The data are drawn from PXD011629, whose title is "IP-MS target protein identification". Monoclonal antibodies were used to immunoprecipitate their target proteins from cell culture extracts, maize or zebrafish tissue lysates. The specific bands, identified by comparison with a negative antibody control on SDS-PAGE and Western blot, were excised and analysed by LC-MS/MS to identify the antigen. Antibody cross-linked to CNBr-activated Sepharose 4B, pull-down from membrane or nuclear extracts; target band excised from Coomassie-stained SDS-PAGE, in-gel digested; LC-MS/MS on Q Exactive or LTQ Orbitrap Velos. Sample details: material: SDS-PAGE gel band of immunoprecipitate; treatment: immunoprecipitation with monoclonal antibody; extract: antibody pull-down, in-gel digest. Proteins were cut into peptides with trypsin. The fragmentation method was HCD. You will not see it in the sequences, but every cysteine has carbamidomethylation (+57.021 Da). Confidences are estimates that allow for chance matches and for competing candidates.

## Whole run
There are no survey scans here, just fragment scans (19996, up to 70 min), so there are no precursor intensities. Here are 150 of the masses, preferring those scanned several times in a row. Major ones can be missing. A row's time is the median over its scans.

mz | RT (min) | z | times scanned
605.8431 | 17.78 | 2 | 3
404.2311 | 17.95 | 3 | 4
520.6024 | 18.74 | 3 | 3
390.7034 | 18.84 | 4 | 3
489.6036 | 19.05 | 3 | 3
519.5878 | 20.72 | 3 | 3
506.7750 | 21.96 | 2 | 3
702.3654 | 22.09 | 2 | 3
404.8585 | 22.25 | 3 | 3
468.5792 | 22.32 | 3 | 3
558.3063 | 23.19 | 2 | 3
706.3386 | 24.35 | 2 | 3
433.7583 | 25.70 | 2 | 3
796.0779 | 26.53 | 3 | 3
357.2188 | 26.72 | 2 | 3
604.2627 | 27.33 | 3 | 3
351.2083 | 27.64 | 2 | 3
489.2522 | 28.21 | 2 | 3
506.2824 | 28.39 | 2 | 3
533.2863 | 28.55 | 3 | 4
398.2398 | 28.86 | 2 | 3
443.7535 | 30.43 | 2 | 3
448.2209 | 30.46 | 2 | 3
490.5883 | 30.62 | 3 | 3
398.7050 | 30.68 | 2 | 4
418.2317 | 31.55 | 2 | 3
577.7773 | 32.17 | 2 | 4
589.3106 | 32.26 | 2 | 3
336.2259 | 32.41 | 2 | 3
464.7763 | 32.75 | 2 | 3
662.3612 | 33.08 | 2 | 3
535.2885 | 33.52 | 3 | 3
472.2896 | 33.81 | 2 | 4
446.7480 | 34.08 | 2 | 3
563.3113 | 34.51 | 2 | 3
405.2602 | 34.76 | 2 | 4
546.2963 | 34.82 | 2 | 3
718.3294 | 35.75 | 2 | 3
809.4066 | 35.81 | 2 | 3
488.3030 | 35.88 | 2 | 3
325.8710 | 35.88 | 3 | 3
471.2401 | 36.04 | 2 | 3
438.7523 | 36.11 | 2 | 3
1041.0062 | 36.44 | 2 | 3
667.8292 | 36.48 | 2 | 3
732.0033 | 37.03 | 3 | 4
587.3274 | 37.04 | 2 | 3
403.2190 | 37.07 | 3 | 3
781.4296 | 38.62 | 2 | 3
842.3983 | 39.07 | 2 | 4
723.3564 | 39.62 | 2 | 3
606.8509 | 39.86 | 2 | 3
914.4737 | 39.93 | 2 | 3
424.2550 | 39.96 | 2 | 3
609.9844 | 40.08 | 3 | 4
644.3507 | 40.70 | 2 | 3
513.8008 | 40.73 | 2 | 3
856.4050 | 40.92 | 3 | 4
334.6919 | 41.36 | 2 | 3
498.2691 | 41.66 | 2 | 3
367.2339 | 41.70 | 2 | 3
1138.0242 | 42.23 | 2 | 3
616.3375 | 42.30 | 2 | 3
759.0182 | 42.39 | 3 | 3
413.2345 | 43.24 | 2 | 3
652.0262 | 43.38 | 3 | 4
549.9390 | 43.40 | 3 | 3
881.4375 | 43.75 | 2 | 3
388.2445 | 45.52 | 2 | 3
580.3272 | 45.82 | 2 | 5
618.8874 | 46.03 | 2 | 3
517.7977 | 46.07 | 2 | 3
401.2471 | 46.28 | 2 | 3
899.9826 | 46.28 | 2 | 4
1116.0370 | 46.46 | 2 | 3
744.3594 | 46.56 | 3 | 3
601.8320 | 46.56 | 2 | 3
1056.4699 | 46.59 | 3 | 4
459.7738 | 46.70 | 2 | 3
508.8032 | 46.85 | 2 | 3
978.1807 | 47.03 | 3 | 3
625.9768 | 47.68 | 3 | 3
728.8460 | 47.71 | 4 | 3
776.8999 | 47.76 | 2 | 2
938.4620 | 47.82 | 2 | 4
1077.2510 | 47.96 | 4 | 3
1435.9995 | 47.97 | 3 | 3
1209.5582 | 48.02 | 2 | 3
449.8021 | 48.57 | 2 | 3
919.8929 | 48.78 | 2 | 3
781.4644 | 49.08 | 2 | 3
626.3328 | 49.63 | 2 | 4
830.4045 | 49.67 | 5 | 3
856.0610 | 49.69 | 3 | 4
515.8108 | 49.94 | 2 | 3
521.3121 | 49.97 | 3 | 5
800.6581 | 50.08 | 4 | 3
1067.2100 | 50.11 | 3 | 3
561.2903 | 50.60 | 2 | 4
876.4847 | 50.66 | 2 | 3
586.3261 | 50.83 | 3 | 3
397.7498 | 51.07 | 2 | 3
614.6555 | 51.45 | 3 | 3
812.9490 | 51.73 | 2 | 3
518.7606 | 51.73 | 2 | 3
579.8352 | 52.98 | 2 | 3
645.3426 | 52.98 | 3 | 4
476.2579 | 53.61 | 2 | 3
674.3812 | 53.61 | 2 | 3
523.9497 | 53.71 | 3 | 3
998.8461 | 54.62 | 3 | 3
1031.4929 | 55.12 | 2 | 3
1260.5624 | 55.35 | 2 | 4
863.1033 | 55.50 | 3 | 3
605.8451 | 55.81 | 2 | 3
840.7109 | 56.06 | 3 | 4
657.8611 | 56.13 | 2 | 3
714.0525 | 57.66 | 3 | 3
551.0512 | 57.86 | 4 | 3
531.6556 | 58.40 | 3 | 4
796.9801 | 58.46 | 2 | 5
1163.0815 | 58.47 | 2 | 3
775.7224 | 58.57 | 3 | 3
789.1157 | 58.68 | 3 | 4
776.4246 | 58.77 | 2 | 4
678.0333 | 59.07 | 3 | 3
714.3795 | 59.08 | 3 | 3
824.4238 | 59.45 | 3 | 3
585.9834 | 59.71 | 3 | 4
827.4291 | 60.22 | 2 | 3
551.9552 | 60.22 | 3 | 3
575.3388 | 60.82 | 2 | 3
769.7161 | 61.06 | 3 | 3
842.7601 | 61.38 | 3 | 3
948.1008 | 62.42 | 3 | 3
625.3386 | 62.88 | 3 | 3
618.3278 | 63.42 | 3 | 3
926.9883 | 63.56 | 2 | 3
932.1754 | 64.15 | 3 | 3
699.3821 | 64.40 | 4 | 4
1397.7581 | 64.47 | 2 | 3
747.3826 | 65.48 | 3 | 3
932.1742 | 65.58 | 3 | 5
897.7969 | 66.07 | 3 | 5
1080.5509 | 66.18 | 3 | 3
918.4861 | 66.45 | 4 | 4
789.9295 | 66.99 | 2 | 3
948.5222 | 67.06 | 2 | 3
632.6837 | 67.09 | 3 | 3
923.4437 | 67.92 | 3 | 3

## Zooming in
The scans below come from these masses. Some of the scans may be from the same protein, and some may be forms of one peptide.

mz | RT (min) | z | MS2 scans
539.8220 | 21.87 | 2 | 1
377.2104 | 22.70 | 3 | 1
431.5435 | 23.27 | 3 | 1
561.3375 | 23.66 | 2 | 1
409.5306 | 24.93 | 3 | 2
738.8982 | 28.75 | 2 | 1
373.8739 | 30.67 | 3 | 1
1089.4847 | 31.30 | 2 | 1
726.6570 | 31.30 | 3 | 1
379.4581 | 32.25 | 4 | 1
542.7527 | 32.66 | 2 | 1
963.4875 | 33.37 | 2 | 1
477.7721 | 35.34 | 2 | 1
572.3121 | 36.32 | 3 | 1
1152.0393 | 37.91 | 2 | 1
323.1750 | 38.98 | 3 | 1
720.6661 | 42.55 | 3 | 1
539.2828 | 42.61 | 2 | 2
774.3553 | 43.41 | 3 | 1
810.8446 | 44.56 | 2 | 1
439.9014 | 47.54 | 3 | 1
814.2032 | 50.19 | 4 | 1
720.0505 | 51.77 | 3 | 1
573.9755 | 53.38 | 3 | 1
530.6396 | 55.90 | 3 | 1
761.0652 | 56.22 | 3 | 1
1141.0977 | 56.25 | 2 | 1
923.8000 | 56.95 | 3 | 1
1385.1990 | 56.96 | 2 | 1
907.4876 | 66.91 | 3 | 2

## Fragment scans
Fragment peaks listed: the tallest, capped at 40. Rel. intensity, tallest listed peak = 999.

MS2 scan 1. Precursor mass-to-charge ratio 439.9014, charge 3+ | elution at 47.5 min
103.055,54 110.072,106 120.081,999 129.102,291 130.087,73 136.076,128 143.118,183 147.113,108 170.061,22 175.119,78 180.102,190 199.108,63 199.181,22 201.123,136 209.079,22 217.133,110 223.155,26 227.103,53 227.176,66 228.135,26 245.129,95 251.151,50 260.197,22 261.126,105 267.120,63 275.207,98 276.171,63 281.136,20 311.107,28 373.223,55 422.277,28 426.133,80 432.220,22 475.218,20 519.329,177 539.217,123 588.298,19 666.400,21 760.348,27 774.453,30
Peaks accounted for: 147.113 y1 +K | 275.207 y2 +K | 422.277 y3 +F | 519.329 y4 +P | 666.400 y5 +F | 261.126 b2 +IM[Oxidation] | 539.217 b4 +YD | 129.102 y1-H2O | 130.087 y1-NH3 | 475.218 b4-CH4SO | 217.133 int(FP-CO) | 245.129 int(FP) | 276.171 int(FK) | 311.107 int(M[Oxidation]Y) | 373.223 int(PFK) | 426.133 int(M[Oxidation]YD) | 120.081 imm F | 136.076 imm Y
Plausible peptides:
1. IM[Oxidation]YDIFPFKK (confident, 99%)
Protein: Integrator complex subunit 13 (INTS13, Q9NVM9, Homo sapiens)

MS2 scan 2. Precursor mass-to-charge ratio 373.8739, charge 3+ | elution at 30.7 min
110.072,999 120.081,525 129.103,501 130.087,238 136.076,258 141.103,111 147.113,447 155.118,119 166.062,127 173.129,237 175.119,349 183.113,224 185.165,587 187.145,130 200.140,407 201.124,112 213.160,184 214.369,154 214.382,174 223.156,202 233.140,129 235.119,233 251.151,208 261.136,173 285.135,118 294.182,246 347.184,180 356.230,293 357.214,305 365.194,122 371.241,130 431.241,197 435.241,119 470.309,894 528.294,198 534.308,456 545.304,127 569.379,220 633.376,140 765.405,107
Peaks accounted for: 147.113 y1 +K | 294.182 y2 +F | 431.241 y3 +H | 528.294 y4 +P | 365.194 b3 +NIH | 129.103 y1-H2O | 130.087 y1-NH3 | 347.184 b3-H2O | 200.140 a2 | 110.072 imm H | 120.081 imm F
Plausible peptides:
1. NIHINPHFK (confident, 99%)
Protein: RNA-binding protein 33 (RBM33, Q96EV2, Homo sapiens)

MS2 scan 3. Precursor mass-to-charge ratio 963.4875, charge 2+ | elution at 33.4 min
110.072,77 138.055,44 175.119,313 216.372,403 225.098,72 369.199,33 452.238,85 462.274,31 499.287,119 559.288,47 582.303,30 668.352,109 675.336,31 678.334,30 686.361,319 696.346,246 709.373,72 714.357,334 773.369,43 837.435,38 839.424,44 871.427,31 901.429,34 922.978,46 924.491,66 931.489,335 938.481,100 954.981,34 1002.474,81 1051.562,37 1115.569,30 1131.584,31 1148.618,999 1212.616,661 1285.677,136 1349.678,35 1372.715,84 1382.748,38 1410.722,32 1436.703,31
Peaks accounted for: 175.119 y1 +R | 369.199 y3 +GH | 773.369 y7 | 901.429 y8 +Q | 1002.474 y9 +T | 1115.569 y10 +L | 1212.616 y11 +P | 1349.678 y12 +H | 675.336 y12++ | 1436.703 y13 +S | 871.427 y16++ +TGF | 714.357 b7 | 924.491 b9 +PL | 1410.722 b14 | 452.238 y4-CH4SO | 709.373 y7-CH4SO | 837.435 y8-CH4SO | 938.481 y9-CH4SO | 1051.562 y10-CH4SO | 1148.618 y11-CH4SO | 1285.677 y12-CH4SO | 1372.715 y13-CH4SO | 839.424 y16-CH4SO++ | 559.288 b6-H2O | 696.346 b7-H2O | 686.361 a7 | 1382.748 a14 | 931.489 parent-CH4SO++ | 954.981 parent-NH3++ | 225.098 int(SH) | 110.072 imm H
Plausible peptides:
1. LATGFSHPLTQSAVM[Oxidation]GHR (confident, 99%)
Protein: Cytochrome b-245 chaperone 1 (CYBC1, Q9BQA9, Homo sapiens)

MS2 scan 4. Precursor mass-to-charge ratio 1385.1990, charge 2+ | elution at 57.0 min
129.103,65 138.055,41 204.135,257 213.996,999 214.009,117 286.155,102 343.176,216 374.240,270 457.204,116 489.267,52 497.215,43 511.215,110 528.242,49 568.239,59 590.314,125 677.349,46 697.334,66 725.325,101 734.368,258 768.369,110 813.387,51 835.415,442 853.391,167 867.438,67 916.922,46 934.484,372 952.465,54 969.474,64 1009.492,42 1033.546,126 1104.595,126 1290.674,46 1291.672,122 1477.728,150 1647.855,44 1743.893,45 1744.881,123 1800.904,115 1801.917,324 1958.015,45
Peaks accounted for: 204.135 y2 +GK | 374.240 y4 +GI | 489.267 y5 +D | 590.314 y6 +T | 677.349 y7 +S | 734.368 y8 +G | 835.415 y9 +T | 934.484 y10 +V | 1033.546 y11 +V | 1104.595 y12 +A | 1290.674 y13 +W | 1743.893 y18 | 1800.904 y19 +G | 286.155 b2 +VW | 343.176 b3 +G | 813.387 b8 | 969.474 b10 +GV | 129.103 y1-H2O | 725.325 b7-NH3 | 853.391 b9-NH3
Plausible peptides:
1. VWGVGNEAGVGPGLGEWAVVTGSTDGIGK (confident, 99%)
Protein: Very-long-chain 3-oxoacyl-CoA reductase (HSD17B12, Q53GQ0, Homo sapiens)

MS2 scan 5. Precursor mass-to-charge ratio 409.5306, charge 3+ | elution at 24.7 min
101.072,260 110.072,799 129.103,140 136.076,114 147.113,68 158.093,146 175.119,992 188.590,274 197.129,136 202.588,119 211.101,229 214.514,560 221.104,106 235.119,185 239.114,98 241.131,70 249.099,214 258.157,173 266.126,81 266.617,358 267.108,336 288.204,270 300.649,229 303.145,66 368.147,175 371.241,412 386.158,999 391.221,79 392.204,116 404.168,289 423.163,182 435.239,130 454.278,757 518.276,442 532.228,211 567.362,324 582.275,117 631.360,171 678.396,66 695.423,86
Peaks accounted for: 175.119 y1 +R | 435.239 y3 +LM[Oxidation] | 582.275 y4 +M[Oxidation] | 267.108 b2 +HE | 404.168 b3 +H | 202.588 b3++ | 532.228 b4 +Q | 266.617 b4++ | 158.093 y1-NH3 | 258.157 y2-CH4SO | 371.241 y3-CH4SO | 518.276 y4-CH4SO | 631.360 y5-CH4SO | 249.099 b2-H2O | 386.158 b3-H2O | 239.114 a2 | 266.126 int(HQ) | 101.072 imm Q | 110.072 imm H
Plausible peptides:
1. HEHQLM[Oxidation]LM[Oxidation]R (confident, 99%)
Protein: Paraspeckle component 1 (PSPC1, Q8WXF1, Homo sapiens)

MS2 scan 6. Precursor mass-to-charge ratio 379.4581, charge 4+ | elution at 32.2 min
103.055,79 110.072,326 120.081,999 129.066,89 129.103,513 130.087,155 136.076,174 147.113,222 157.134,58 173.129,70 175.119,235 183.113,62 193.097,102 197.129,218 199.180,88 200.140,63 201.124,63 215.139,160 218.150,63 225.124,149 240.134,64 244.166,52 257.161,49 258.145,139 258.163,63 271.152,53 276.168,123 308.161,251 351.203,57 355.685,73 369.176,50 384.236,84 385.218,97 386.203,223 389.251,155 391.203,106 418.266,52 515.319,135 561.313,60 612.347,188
Peaks accounted for: 147.113 y1 +K | 276.168 b2 +FK | 355.685 b6++ | 391.203 b7++ +A | 129.103 y1-H2O | 130.087 y1-NH3 | 257.161 y2-H2O | 258.145 y2-NH3 | 385.218 y3-H2O | 386.203 y3-NH3 | 258.163 b2-H2O | 561.313 int(PAHALA) | 110.072 imm H | 120.081 imm F
Plausible peptides:
1. FKEPAHALAFQQK (fairly confident, 90%)
Protein: RNA-binding protein 33 (RBM33, Q96EV2, Homo sapiens)

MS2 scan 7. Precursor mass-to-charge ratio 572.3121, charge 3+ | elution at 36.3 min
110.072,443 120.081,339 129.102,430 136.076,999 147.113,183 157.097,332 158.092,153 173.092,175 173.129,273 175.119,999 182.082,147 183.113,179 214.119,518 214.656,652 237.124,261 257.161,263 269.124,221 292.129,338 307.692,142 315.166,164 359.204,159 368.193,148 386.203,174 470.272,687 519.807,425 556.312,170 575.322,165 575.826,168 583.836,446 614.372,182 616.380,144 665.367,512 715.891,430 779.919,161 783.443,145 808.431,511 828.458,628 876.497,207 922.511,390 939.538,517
Peaks accounted for: no assignments
Plausible peptides: unknown

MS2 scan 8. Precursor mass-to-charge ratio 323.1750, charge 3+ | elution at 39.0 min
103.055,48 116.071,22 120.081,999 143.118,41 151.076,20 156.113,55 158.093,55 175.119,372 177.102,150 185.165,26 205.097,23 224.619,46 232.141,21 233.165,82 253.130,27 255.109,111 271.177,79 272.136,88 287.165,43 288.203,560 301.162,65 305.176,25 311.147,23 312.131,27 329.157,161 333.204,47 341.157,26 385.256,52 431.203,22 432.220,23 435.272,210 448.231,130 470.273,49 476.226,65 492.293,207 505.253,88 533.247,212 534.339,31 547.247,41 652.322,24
Peaks accounted for: 175.119 y1 +R | 288.203 y2 +I | 435.272 y3 +F | 492.293 y4 +G | 272.136 b2 +DR | 329.157 b3 +G | 476.226 b4 +F | 533.247 b5 +G | 158.093 y1-NH3 | 271.177 y2-NH3 | 255.109 b2-NH3 | 311.147 b3-H2O | 312.131 b3-NH3 | 301.162 a3 | 448.231 a4 | 505.253 a5 | 177.102 int(GF-CO) | 205.097 int(GF) | 120.081 imm F
Plausible peptides:
1. DRGFGFIR (confident, 99%)
Protein: Paraspeckle component 1 (PSPC1, Q8WXF1, Homo sapiens)

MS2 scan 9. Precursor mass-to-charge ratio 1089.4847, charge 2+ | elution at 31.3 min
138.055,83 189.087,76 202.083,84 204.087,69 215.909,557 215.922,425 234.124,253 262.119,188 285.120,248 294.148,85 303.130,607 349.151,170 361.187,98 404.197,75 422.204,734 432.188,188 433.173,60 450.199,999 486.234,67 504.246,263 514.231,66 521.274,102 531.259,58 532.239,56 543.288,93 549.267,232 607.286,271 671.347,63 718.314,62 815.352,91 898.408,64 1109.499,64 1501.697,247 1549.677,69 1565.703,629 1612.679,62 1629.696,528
Peaks accounted for: 294.148 y2 +M[Oxidation]K | 422.204 y3 +Q | 607.286 y5 +GQ | 898.408 y7 +YQ | 1629.696 y14 | 815.352 y14++ | 189.087 b2 +TS | 303.130 b3 +N | 450.199 b4 +F | 549.267 b5 +V | 404.197 y3-H2O | 543.288 y5-CH4SO | 671.347 y6-CH4SO | 718.314 y6-NH3 | 1109.499 y9-CH4SO | 1565.703 y14-CH4SO | 1612.679 y14-NH3 | 285.120 b3-H2O | 432.188 b4-H2O | 433.173 b4-NH3 | 531.259 b5-H2O | 532.239 b5-NH3 | 521.274 a5 | 202.083 int(SN) | 234.124 int(NF-CO) | 262.119 int(NF) | 349.151 int(SNF) | 361.187 int(NFV)
Plausible peptides:
1. TSNFVPSSANM[Oxidation]QYQGQQM[Oxidation]K (fairly confident, 90%)
Protein: RNA-binding protein 33 (RBM33, Q96EV2, Homo sapiens)

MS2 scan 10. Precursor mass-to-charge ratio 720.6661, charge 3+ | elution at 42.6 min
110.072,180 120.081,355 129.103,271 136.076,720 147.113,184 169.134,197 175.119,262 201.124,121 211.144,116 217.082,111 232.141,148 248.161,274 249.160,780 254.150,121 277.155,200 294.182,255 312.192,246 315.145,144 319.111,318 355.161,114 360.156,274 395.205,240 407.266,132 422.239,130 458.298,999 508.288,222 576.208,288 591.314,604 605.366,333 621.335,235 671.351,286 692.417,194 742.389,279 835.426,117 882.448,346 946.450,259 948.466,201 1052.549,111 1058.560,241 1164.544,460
Peaks accounted for: 175.119 y1 +R | 232.141 y2 +G | 395.205 y3 +Y | 508.288 y4 +L | 671.351 y5 +Y | 742.389 y6 +A | 946.450 y8 +GM[Oxidation] | 576.208 b6 | 882.448 y8-CH4SO | 1052.549 y10-CH4SO | 254.150 int(PVG) | 136.076 imm Y
Plausible peptides:
1. AADM[Oxidation]GNPVGQSGLGM[Oxidation]AYLYGR (fairly confident, 90%)
Protein: Protein sel-1 homolog 1 (SEL1L, Q9UBV2, Homo sapiens)

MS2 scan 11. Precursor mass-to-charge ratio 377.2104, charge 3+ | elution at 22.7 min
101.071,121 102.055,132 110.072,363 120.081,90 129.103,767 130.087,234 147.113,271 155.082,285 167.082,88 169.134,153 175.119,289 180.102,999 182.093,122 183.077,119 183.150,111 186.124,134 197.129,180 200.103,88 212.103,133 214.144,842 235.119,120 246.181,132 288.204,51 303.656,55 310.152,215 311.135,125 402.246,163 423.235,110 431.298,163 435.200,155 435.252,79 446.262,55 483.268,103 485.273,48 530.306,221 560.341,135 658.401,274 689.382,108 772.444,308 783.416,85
Peaks accounted for: 175.119 y1 +R | 288.204 y2 +L | 402.246 y3 +N | 530.306 y4 +Q | 658.401 y5 +K | 772.444 y6 +N | 435.252 y7++ +P | 197.129 b2-CH4SO | 101.071 imm Q
Plausible peptides:
1. LM[Oxidation]PNKQNLR (confident, 99%)
Protein: RNA-binding protein 33 (RBM33, Q96EV2, Homo sapiens)

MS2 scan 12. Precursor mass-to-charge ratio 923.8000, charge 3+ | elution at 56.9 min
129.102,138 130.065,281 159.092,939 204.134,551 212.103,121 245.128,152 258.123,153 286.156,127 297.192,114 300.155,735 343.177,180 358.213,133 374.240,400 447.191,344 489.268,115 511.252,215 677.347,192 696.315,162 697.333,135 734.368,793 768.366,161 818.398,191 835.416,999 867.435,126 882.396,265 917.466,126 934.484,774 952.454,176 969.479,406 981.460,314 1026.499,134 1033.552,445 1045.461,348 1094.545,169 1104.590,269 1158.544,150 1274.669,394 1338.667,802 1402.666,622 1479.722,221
The same neutral mass as scan 4, in a different charge state and at about the same time. Recurring here: that scan's y4, y5, y7, y8, y9, y10, y11 and y12.
Peaks accounted for: 204.134 y2 +GK | 374.240 y4 +GI | 489.268 y5 +D | 677.347 y7 +ST | 734.368 y8 +G | 835.416 y9 +T | 934.484 y10 +V | 1033.552 y11 +V | 1104.590 y12 +A | 286.156 b2 +VW | 343.177 b3 +G | 969.479 b10 | 1026.499 b11 +G | 1479.722 b16 | 129.102 y1-H2O | 917.466 y10-NH3 | 952.454 b10-NH3 | 212.103 int(GPG) | 258.123 int(WA) | 300.155 int(LGE) | 159.092 imm W
Plausible peptides:
1. VWGVGNEAGVGPGLGEWAVVTGSTDGIGK (confident, 99%)
Protein: Very-long-chain 3-oxoacyl-CoA reductase (HSD17B12, Q53GQ0, Homo sapiens)

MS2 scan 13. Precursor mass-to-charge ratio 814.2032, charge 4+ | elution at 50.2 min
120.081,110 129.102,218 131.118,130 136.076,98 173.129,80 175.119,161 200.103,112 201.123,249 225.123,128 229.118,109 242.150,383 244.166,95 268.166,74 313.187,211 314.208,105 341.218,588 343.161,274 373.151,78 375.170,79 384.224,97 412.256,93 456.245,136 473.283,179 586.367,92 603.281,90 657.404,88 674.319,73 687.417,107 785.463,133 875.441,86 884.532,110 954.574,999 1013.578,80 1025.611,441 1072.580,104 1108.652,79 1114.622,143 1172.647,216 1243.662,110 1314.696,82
Peaks accounted for: 244.166 y2 +PK | 341.218 y3 +P | 412.256 y4 +A | 242.150 b2 +IQ | 313.187 b3 +A | 129.102 y1-H2O | 225.123 b2-NH3 | 268.166 int(PGL) | 384.224 int(AQLA)
Plausible peptides:
1. IQAQLALKPGLIGNANM[Oxidation]VGLANLHAM[Oxidation]GIAPPK (tentative, 60%)
2. something unlisted (tentative, 40%)
Protein: U4/U6 small nuclear ribonucleoprotein Prp3 (PRPF3, O43395, Homo sapiens), if the peptide is right

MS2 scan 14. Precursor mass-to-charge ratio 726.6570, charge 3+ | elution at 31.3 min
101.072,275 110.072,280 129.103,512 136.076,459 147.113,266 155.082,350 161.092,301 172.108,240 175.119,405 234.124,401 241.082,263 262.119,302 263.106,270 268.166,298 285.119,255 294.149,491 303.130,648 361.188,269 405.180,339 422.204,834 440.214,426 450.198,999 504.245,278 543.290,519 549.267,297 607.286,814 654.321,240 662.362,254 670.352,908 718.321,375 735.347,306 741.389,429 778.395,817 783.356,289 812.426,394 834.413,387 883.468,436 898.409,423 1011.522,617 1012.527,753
Same neutral mass as scan 9, at another charge and at about the same time. Recurring here: that scan's b3, b4, b5, y2, y3, y5 and y7.
Peaks accounted for: 147.113 y1 +K | 294.149 y2 +M[Oxidation] | 422.204 y3 +Q | 607.286 y5 +GQ | 735.347 y6 +Q | 898.409 y7 +Y | 303.130 b3 +TSN | 450.198 b4 +F | 549.267 b5 +V | 129.103 y1-H2O | 405.180 y3-NH3 | 543.290 y5-CH4SO | 718.321 y6-NH3 | 834.413 y7-CH4SO | 285.119 b3-H2O | 161.092 a2 | 361.188 int(NFV) | 101.072 imm Q | 136.076 imm Y
Plausible peptides:
1. TSNFVPSSANM[Oxidation]QYQGQQM[Oxidation]K (confident, 99%)
Protein: RNA-binding protein 33 (RBM33, Q96EV2, Homo sapiens)

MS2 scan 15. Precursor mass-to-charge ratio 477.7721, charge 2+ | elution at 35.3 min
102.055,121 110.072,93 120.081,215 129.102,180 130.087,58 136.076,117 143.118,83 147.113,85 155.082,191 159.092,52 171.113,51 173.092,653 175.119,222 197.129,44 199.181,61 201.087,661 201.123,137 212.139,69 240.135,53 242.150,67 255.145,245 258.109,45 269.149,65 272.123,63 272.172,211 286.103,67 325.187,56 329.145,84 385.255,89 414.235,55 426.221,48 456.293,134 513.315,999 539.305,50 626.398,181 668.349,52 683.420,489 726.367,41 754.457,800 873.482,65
Peaks accounted for: 175.119 y1 +R | 272.172 y2 +P | 385.255 y3 +L | 456.293 y4 +A | 513.315 y5 +G | 626.398 y6 +L | 683.420 y7 +G | 754.457 y8 +A | 201.087 b2 +AE | 272.123 b3 +A | 329.145 b4 +G | 255.145 y2-NH3 | 173.092 a2 | 143.118 int(GL-CO) | 171.113 int(GL) | 242.150 int(AGL) | 258.109 int(EAG) | 102.055 imm E
Plausible peptides:
1. AEAGLGALPR (confident, 99%)
Protein: Peroxisomal membrane protein 2 (PXMP2, Q9NR77, Homo sapiens)

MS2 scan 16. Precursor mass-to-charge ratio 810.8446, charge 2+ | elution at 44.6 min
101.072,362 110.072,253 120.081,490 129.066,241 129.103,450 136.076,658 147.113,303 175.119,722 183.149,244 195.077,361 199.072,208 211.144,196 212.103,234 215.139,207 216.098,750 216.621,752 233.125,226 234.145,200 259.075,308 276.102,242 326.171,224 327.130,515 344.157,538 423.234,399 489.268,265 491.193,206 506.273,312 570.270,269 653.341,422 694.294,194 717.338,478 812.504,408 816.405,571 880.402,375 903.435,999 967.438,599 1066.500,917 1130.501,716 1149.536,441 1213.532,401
Peaks accounted for: 175.119 y1 +R | 423.234 y3 +FT | 570.270 y4 +M[Oxidation] | 717.338 y5 +F | 880.402 y6 +Y | 967.438 y7 +S | 1130.501 y8 +Y | 216.098 b2 +TN | 344.157 b3 +Q | 491.193 b4 +M[Oxidation] | 506.273 y4-CH4SO | 653.341 y5-CH4SO | 816.405 y6-CH4SO | 903.435 y7-CH4SO | 1066.500 y8-CH4SO | 1213.532 y9-CH4SO | 694.294 y10-H2O++ | 199.072 b2-NH3 | 327.130 b3-NH3 | 276.102 int(QM[Oxidation]) | 101.072 imm Q | 120.081 imm F | 136.076 imm Y
Plausible peptides:
1. TNQM[Oxidation]YSYFM[Oxidation]FTR (confident, 99%)
Protein: Complex I intermediate-associated protein 30, mitochondrial (NDUFAF1, Q9Y375, Homo sapiens)

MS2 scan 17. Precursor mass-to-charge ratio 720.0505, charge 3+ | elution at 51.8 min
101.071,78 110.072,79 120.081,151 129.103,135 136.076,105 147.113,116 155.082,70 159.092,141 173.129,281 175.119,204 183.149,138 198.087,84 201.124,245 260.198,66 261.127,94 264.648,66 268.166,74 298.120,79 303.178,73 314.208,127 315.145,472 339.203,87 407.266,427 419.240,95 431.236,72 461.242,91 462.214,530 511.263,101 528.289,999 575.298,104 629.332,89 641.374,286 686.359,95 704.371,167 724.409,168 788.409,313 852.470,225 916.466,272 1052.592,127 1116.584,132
Peaks accounted for: 175.119 y1 +R | 303.178 y2 +Q | 431.236 y3 +Q | 528.289 y4 +P | 264.648 y4++ | 641.374 y5 +L | 788.409 y6 +M[Oxidation] | 916.466 y7 +Q | 1116.584 y9 +SL | 201.124 b2 +SL | 314.208 b3 +L | 461.242 b4 +M[Oxidation] | 704.371 b7 +SVG | 511.263 y4-NH3 | 724.409 y6-CH4SO | 852.470 y7-CH4SO | 1052.592 y9-CH4SO | 629.332 b6-H2O | 686.359 b7-H2O | 173.129 a2 | 155.082 int(GP) | 261.127 int(LM[Oxidation]) | 268.166 int(GPI) | 339.203 int(PIQ) | 101.071 imm Q
Plausible peptides:
1. SLLM[Oxidation]SVGPIQSLQM[Oxidation]LPQQR (confident, 99%)
Protein: RNA-binding protein 33 (RBM33, Q96EV2, Homo sapiens)

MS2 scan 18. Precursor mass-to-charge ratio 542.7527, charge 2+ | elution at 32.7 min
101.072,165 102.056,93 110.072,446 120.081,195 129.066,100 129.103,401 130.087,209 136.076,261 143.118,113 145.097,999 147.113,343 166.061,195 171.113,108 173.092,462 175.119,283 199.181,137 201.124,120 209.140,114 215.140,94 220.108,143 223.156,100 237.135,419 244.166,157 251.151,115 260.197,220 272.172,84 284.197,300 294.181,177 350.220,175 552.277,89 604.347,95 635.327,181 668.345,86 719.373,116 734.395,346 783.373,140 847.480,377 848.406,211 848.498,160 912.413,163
Peaks accounted for: 147.113 y1 +K | 294.181 y2 +F | 668.345 y5 +M[Oxidation]NL | 783.373 y6 +D | 912.413 y7 +E | 173.092 b2 +TA | 129.103 y1-H2O | 130.087 y1-NH3 | 604.347 y5-CH4SO | 719.373 y6-CH4SO | 145.097 a2 | 102.056 imm E | 120.081 imm F
Plausible peptides:
1. TAEDM[Oxidation]NLFK (confident, 99%)
Protein: Acyl-CoA 6-desaturase (FADS2, O95864, Homo sapiens)

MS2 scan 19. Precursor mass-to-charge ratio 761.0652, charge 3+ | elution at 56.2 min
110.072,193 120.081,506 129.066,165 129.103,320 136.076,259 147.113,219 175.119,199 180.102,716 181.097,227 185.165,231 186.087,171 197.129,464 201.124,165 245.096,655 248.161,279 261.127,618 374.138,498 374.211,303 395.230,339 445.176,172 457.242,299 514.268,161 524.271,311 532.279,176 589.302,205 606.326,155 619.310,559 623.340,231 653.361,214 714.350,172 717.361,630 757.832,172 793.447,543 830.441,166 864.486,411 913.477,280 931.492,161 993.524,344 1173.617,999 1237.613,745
Peaks accounted for: 147.113 y1 +K | 248.161 y2 +T | 395.230 y3 +F | 524.271 y4 +E | 623.340 y5 +V | 793.447 y7 +GL | 864.486 y8 +A | 993.524 y9 +E | 1237.613 y11 +PM[Oxidation] | 619.310 y11++ | 261.127 b2 +LM[Oxidation] | 374.211 b3 +I | 532.279 b5 +SA | 589.302 b6 +G | 717.361 b7 +Q | 830.441 b8 +L | 931.492 b9 +T | 129.103 y1-H2O | 1173.617 y11-CH4SO | 197.129 b2-CH4SO | 514.268 b5-H2O | 653.361 b7-CH4SO | 913.477 b9-H2O | 129.066 int(AG) | 186.087 int(GQ) | 201.124 int(IS) | 245.096 int(PM[Oxidation]) | 374.138 int(PM[Oxidation]E) | 445.176 int(PM[Oxidation]EA) | 120.081 imm F
Plausible peptides:
1. LM[Oxidation]ISAGQLTLPM[Oxidation]EAGLVEFTK (confident, 99%)
Protein: Lysophosphatidylcholine acyltransferase 2 (LPCAT2, Q7L5N7, Homo sapiens)

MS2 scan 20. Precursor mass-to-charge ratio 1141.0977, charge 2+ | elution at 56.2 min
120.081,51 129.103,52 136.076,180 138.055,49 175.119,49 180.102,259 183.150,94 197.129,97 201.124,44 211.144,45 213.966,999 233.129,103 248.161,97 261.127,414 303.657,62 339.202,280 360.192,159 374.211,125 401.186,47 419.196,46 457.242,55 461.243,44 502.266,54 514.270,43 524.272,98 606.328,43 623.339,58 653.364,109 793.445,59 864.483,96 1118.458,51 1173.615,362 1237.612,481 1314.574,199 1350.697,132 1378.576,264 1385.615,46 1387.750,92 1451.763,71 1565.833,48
Same neutral mass as scan 19, at another charge and at about the same time. The peaks in common include scan 19's b2, b3, y2, y4, y5, y7, y8 and y11.
Peaks accounted for: 248.161 y2 +TK | 524.272 y4 +EF | 623.339 y5 +V | 793.445 y7 +GL | 864.483 y8 +A | 1237.612 y11 +PM[Oxidation]E | 1350.697 y12 +L | 261.127 b2 +LM[Oxidation] | 374.211 b3 +I | 461.243 b4 +S | 129.103 y1-H2O | 1173.615 y11-CH4SO | 1387.750 y13-CH4SO | 197.129 b2-CH4SO | 514.270 b5-H2O | 653.364 b7-CH4SO | 233.129 a2 | 419.196 int(M[Oxidation]ISA) | 120.081 imm F
Plausible peptides:
1. LM[Oxidation]ISAGQLTLPM[Oxidation]EAGLVEFTK (confident, 99%)
Protein: Lysophosphatidylcholine acyltransferase 2 (LPCAT2, Q7L5N7, Homo sapiens)

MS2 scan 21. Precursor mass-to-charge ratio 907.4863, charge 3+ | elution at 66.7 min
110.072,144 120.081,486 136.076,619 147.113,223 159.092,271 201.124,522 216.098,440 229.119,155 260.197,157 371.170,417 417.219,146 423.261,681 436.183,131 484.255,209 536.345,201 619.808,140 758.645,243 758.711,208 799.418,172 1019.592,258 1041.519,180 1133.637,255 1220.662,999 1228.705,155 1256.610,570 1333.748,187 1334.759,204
Peaks accounted for: 147.113 y1 +K | 260.197 y2 +L | 423.261 y3 +Y | 536.345 y4 +I | 1019.592 y8 | 1133.637 y9 +N | 1220.662 y10 +S | 1333.748 y11 +I | 216.098 b2 +TN | 436.183 b4 +GY | 799.418 b7 +LIH | 1256.610 b12-H2O | 201.124 int(SI) | 371.170 int(PSW) | 484.255 int(LPSW) | 110.072 imm H | 136.076 imm Y | 159.092 imm W | 1334.759 y11 M+1
Plausible peptides:
1. TNGYLIHALM[Oxidation]GSIISNLPSWIYLK (fairly confident, 90%)
Protein: Very-long-chain 3-oxoacyl-CoA reductase (HSD17B12, Q53GQ0, Homo sapiens)

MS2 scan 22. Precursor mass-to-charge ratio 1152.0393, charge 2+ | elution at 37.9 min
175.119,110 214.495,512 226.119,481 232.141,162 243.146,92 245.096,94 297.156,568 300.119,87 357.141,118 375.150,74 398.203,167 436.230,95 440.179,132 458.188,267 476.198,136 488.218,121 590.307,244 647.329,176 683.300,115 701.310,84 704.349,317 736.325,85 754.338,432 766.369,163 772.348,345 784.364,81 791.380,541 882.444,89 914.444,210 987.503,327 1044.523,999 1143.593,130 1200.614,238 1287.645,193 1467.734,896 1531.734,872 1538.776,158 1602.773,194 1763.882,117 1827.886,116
Peaks accounted for: 175.119 y1 +R | 232.141 y2 +G | 436.230 y4 +GF | 590.307 y6 +PG | 647.329 y7 +G | 704.349 y8 +G | 791.380 y9 +S | 987.503 y11 +PV | 1044.523 y12 +G | 1143.593 y13 +V | 1200.614 y14 +G | 1287.645 y15 +S | 1531.734 y17 +PM[Oxidation] | 766.369 y17++ | 1602.773 y18 +A | 1827.886 y20 +PQ | 914.444 y20++ | 375.150 b4 | 476.198 b5 +T | 701.310 b7 +PQ | 772.348 b8 +A | 1467.734 y17-CH4SO | 1538.776 y18-CH4SO | 1763.882 y20-CH4SO | 882.444 y20-CH4SO++ | 357.141 b4-H2O | 458.188 b5-H2O | 683.300 b7-H2O | 754.338 b8-H2O | 226.119 int(PQ) | 245.096 int(PM[Oxidation]) | 297.156 int(PQA) | 398.203 int(TPQA) | 488.218 int(PM[Oxidation]SGV)
Plausible peptides:
1. TGSETPQAPM[Oxidation]SGVGPVSGGPGGFGR (confident, 99%)
Protein: Paraspeckle component 1 (PSPC1, Q8WXF1, Homo sapiens)

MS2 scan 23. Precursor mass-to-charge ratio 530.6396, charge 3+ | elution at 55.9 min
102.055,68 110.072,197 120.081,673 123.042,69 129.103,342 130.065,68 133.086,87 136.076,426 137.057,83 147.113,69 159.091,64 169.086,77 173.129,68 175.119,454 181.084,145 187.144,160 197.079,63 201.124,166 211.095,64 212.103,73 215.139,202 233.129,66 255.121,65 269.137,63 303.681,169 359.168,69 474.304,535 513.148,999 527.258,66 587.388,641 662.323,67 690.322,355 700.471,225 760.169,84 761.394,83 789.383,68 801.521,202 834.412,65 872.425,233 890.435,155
Peaks accounted for: 175.119 y1 +R | 474.304 y4 +SLV | 587.388 y5 +L | 700.471 y6 +I | 801.521 y7 +T | 359.168 b3 +SDR | 527.258 b5 +PA | 690.322 b6 +Y | 789.383 b7 +V | 890.435 b8 +T | 872.425 b8-H2O | 662.323 a6 | 761.394 a7 | 173.129 int(VT-CO) | 187.144 int(TI-CO) | 201.124 int(VT) | 215.139 int(TI) | 136.076 imm Y
Plausible peptides:
1. SDRPAYVTILSLVR (confident, 99%)
Protein: Nuclear factor related to kappa-B-binding protein (NFRKB, Q6P4R8, Homo sapiens)

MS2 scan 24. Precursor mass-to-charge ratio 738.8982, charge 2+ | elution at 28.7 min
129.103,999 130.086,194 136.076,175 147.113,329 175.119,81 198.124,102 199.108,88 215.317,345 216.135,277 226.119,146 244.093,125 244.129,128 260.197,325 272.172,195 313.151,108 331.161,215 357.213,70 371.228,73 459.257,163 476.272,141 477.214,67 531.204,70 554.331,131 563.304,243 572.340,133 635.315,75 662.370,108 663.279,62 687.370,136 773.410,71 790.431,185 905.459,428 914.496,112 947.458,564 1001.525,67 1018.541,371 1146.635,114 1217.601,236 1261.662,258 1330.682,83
Peaks accounted for: 147.113 y1 +K | 260.197 y2 +I | 476.272 y4 +SE | 563.304 y5 +S | 662.370 y6 +V | 790.431 y7 +Q | 905.459 y8 +D | 1018.541 y9 +L | 1146.635 y10 +K | 1261.662 y11 +D | 216.135 b2 +SK | 331.161 b3 +D | 459.257 b4 +K | 572.340 b5 +L | 687.370 b6 +D | 914.496 b8 +QV | 1001.525 b9 +S | 1217.601 b11 +SE | 1330.682 b12 +I | 129.103 y1-H2O | 130.086 y1-NH3 | 371.228 y3-H2O | 773.410 y7-NH3 | 198.124 b2-H2O | 199.108 b2-NH3 | 313.151 b3-H2O | 554.331 b5-H2O | 244.093 int(DQ) | 244.129 int(KD) | 357.213 int(DKL)
Plausible peptides:
1. SKDKLDQVSSEIK (confident, 99%)
Protein: Very-long-chain 3-oxoacyl-CoA reductase (HSD17B12, Q53GQ0, Homo sapiens)

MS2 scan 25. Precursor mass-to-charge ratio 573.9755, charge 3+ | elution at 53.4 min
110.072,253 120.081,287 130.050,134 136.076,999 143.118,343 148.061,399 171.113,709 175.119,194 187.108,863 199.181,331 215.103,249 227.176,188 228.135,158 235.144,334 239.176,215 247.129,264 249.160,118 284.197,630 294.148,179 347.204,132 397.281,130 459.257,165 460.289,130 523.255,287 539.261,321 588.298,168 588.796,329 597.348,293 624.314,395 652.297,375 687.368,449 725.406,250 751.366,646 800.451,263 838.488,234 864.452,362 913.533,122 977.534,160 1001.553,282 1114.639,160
Peaks accounted for: 148.061 y1 +E | 247.129 y2 +V | 539.261 b9++ | 588.796 b10++ +V | 624.314 b11++ +A | 130.050 y1-H2O | 110.072 imm H
Plausible peptides:
1. HM[Oxidation]IDLSHINVALIVE (fairly confident, 90%)
Protein: RNA-binding protein 33 (RBM33, Q96EV2, Homo sapiens)
Looks chimeric with: DVYVQLYLQHLTAR, 3+, precursor 573.65. Ions: 175.119 y1 | 215.103 b2 | 347.204 y3 | 460.289 y4 | 597.348 y5 | 725.406 y6 | 838.488 y7 | 1001.553 y8 | 1114.639 y9

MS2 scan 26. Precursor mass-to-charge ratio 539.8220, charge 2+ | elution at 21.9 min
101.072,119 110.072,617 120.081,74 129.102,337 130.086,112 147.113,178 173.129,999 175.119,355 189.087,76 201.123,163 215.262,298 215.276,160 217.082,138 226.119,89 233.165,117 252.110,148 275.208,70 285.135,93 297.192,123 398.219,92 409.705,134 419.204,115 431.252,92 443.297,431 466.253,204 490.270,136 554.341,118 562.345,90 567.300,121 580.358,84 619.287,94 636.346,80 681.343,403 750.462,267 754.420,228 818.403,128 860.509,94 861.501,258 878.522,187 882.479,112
Peaks accounted for: 147.113 y1 +K | 275.208 y2 +K | 443.297 y4 +PA | 580.358 y5 +H | 750.462 y7 +GI | 878.522 y8 +Q | 201.123 b2 +SI | 636.346 b6 | 129.102 y1-H2O | 130.086 y1-NH3 | 861.501 y8-NH3 | 431.252 y8-NH3++ | 173.129 a2 | 297.192 int(PAK) | 101.072 imm Q | 110.072 imm H
Plausible peptides:
1. SIQGIHPAKK (confident, 99%)
Protein: RNA-binding protein 33 (RBM33, Q96EV2, Homo sapiens)

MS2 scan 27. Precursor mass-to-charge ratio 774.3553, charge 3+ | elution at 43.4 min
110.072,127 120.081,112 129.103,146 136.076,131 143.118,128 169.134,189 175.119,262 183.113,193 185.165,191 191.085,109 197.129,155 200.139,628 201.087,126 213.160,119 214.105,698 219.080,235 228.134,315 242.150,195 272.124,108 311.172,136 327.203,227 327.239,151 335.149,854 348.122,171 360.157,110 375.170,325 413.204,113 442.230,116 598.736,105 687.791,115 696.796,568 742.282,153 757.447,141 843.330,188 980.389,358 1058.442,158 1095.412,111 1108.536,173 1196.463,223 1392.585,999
Peaks accounted for: 175.119 y1 +R | 335.149 y2 +C | 742.282 y5 +YED | 843.330 y6 +T | 980.389 y7 +H | 1095.412 y8 +D | 1196.463 y9 +T | 598.736 y9++ | 1392.585 y11 +PV | 696.796 y11++ | 228.134 b2 +NL | 375.170 b3 +M[Oxidation] | 687.791 y11-H2O++ | 311.172 b3-CH4SO | 200.139 a2 | 169.134 int(PV-CO) | 191.085 int(M[Oxidation]A-CO) | 197.129 int(PV) | 201.087 int(AE) | 219.080 int(M[Oxidation]A) | 242.150 int(ALG) | 272.124 int(AEA) | 348.122 int(M[Oxidation]AE) | 413.204 int(PVTD) | 110.072 imm H | 136.076 imm Y
Plausible peptides:
1. NLM[Oxidation]AEALGIPVTDHTYEDCR (confident, 99%)
Protein: Lysophosphatidylcholine acyltransferase 2 (LPCAT2, Q7L5N7, Homo sapiens)

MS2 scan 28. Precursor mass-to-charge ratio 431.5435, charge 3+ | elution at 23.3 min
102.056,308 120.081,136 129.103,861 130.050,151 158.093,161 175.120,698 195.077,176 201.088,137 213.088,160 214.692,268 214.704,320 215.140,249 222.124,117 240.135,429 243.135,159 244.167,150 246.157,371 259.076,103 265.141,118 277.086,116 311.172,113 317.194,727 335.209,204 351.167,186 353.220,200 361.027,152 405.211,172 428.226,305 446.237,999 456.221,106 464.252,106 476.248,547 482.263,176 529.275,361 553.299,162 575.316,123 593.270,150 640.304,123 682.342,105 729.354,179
Peaks accounted for: 175.120 y1 +R | 246.157 y2 +A | 317.194 y3 +A | 446.237 y4 +E | 593.270 y5 +M[Oxidation] | 158.093 y1-NH3 | 428.226 y4-H2O | 529.275 y5-CH4SO | 729.354 y7-CH4SO | 240.135 b2-H2O | 353.220 b3-H2O | 482.263 b4-H2O | 553.299 b5-H2O | 682.342 b6-H2O | 102.056 a1 | 201.088 int(EA) | 215.140 int(LE-CO) | 243.135 int(LE) | 259.076 int(EM[Oxidation]-H2O) | 277.086 int(EM[Oxidation])
Plausible peptides:
1. EKLEAEM[Oxidation]EAAR (confident, 99%)
Protein: Paraspeckle component 1 (PSPC1, Q8WXF1, Homo sapiens)

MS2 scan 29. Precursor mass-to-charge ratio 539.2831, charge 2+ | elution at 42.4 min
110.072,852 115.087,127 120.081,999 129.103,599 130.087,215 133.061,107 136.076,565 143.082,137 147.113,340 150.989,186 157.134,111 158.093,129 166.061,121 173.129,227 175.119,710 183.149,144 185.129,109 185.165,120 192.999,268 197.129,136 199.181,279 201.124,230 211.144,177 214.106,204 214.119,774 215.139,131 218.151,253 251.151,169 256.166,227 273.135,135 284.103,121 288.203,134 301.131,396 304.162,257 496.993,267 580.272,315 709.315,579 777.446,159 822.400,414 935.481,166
Peaks accounted for: 175.119 y1 +R | 304.162 y2 +E | 580.272 y4 +FE | 709.315 y5 +E | 822.400 y6 +L | 935.481 y7 +L | 143.082 b2 +AA | 256.166 b3 +L | 158.093 y1-NH3 | 115.087 a2 | 120.081 imm F
Plausible peptides:
1. AALLEFEER (confident, 99%)
Protein: RNA-binding protein 33 (RBM33, Q96EV2, Homo sapiens)

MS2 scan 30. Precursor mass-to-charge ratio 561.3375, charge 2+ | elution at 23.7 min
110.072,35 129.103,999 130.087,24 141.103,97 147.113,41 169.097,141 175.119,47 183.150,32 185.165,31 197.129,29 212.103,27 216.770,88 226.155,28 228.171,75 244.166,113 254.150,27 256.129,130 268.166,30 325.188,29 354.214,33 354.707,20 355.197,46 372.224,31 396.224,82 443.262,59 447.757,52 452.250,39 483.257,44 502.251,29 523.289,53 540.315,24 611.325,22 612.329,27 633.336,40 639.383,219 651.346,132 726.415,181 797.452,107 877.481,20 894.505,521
Peaks accounted for: 147.113 y1 +K | 244.166 y2 +P | 372.224 y3 +Q | 443.262 y4 +A | 639.383 y6 +PV | 726.415 y7 +S | 797.452 y8 +A | 894.505 y9 +P | 447.757 y9++ | 228.171 b2 +VK | 129.103 y1-H2O | 130.087 y1-NH3 | 226.155 y2-H2O | 354.214 y3-H2O | 355.197 y3-NH3 | 354.707 y7-H2O++ | 877.481 y9-NH3 | 256.129 int(PAS) | 268.166 int(PVA) | 396.224 int(PVAQ) | 452.250 int(PASPV) | 523.289 int(PASPVA)
Plausible peptides:
1. VKPASPVAQPK (confident, 99%)
Protein: RNA-binding protein 33 (RBM33, Q96EV2, Homo sapiens)

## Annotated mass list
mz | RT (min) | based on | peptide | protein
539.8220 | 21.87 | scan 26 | SIQGIHPAKK | RBM33
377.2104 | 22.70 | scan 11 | LM[Oxidation]PNKQNLR | RBM33
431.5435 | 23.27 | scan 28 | EKLEAEM[Oxidation]EAAR | PSPC1
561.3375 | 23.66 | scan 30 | VKPASPVAQPK | RBM33
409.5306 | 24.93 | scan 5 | HEHQLM[Oxidation]LM[Oxidation]R | PSPC1
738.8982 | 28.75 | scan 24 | SKDKLDQVSSEIK | HSD17B12
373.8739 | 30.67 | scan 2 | NIHINPHFK | RBM33
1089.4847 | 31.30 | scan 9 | TSNFVPSSANM[Oxidation]QYQGQQM[Oxidation]K | RBM33
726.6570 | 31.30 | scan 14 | TSNFVPSSANM[Oxidation]QYQGQQM[Oxidation]K | RBM33
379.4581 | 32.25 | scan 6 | FKEPAHALAFQQK | RBM33
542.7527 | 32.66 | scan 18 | TAEDM[Oxidation]NLFK | FADS2
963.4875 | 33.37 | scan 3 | LATGFSHPLTQSAVM[Oxidation]GHR | CYBC1
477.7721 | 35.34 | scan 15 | AEAGLGALPR | PXMP2
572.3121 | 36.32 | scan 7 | unlabelled | -
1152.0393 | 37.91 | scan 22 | TGSETPQAPM[Oxidation]SGVGPVSGGPGGFGR | PSPC1
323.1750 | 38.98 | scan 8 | DRGFGFIR | PSPC1
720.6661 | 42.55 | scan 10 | AADM[Oxidation]GNPVGQSGLGM[Oxidation]AYLYGR | SEL1L
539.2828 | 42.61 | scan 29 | AALLEFEER | RBM33
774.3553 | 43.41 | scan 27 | NLM[Oxidation]AEALGIPVTDHTYEDCR | LPCAT2
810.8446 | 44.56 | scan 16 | TNQM[Oxidation]YSYFM[Oxidation]FTR | NDUFAF1
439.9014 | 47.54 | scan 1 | IM[Oxidation]YDIFPFKK | INTS13
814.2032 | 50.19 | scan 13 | IQAQLALKPGLIGNANM[Oxidation]VGLANLHAM[Oxidation]GIAPPK (uncertain) | PRPF3, if the peptide is right
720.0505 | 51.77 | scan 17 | SLLM[Oxidation]SVGPIQSLQM[Oxidation]LPQQR | RBM33
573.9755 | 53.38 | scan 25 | HM[Oxidation]IDLSHINVALIVE | RBM33
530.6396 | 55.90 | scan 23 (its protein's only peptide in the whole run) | SDRPAYVTILSLVR | NFRKB (rests on one peptide)
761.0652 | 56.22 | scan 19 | LM[Oxidation]ISAGQLTLPM[Oxidation]EAGLVEFTK | LPCAT2
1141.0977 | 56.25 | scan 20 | LM[Oxidation]ISAGQLTLPM[Oxidation]EAGLVEFTK | LPCAT2
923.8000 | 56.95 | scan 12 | VWGVGNEAGVGPGLGEWAVVTGSTDGIGK | HSD17B12
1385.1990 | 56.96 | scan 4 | VWGVGNEAGVGPGLGEWAVVTGSTDGIGK | HSD17B12
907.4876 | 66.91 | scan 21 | TNGYLIHALM[Oxidation]GSIISNLPSWIYLK | HSD17B12

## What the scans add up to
- Scans 2, 6, 9, 11, 14, 17, 25, 26, 29 and 30: 9 peptides of RNA-binding protein 33 (RBM33, Q96EV2, Homo sapiens). These scans cover residues 254-262, 384-392, 761-771, 890-908, 1053-1062, 1081-1089, 1116-1134, 1140-1152 and 1156-1170 of its 1170 residues.
- Scans 4, 12, 21 and 24: 3 peptides of Very-long-chain 3-oxoacyl-CoA reductase (HSD17B12, Q53GQ0, Homo sapiens). These scans cover residues 36-64, 83-95 and 269-292 of its 312 residues.
- Scans 5, 8, 22 and 28: 4 peptides of Paraspeckle component 1 (PSPC1, Q8WXF1, Homo sapiens). These scans cover residues 116-123, 302-321 and 483-507 of its 523 residues.
- Scans 19, 20 and 27: 2 peptides of Lysophosphatidylcholine acyltransferase 2 (LPCAT2, Q7L5N7, Homo sapiens). These scans cover residues 308-348 of its 544 residues.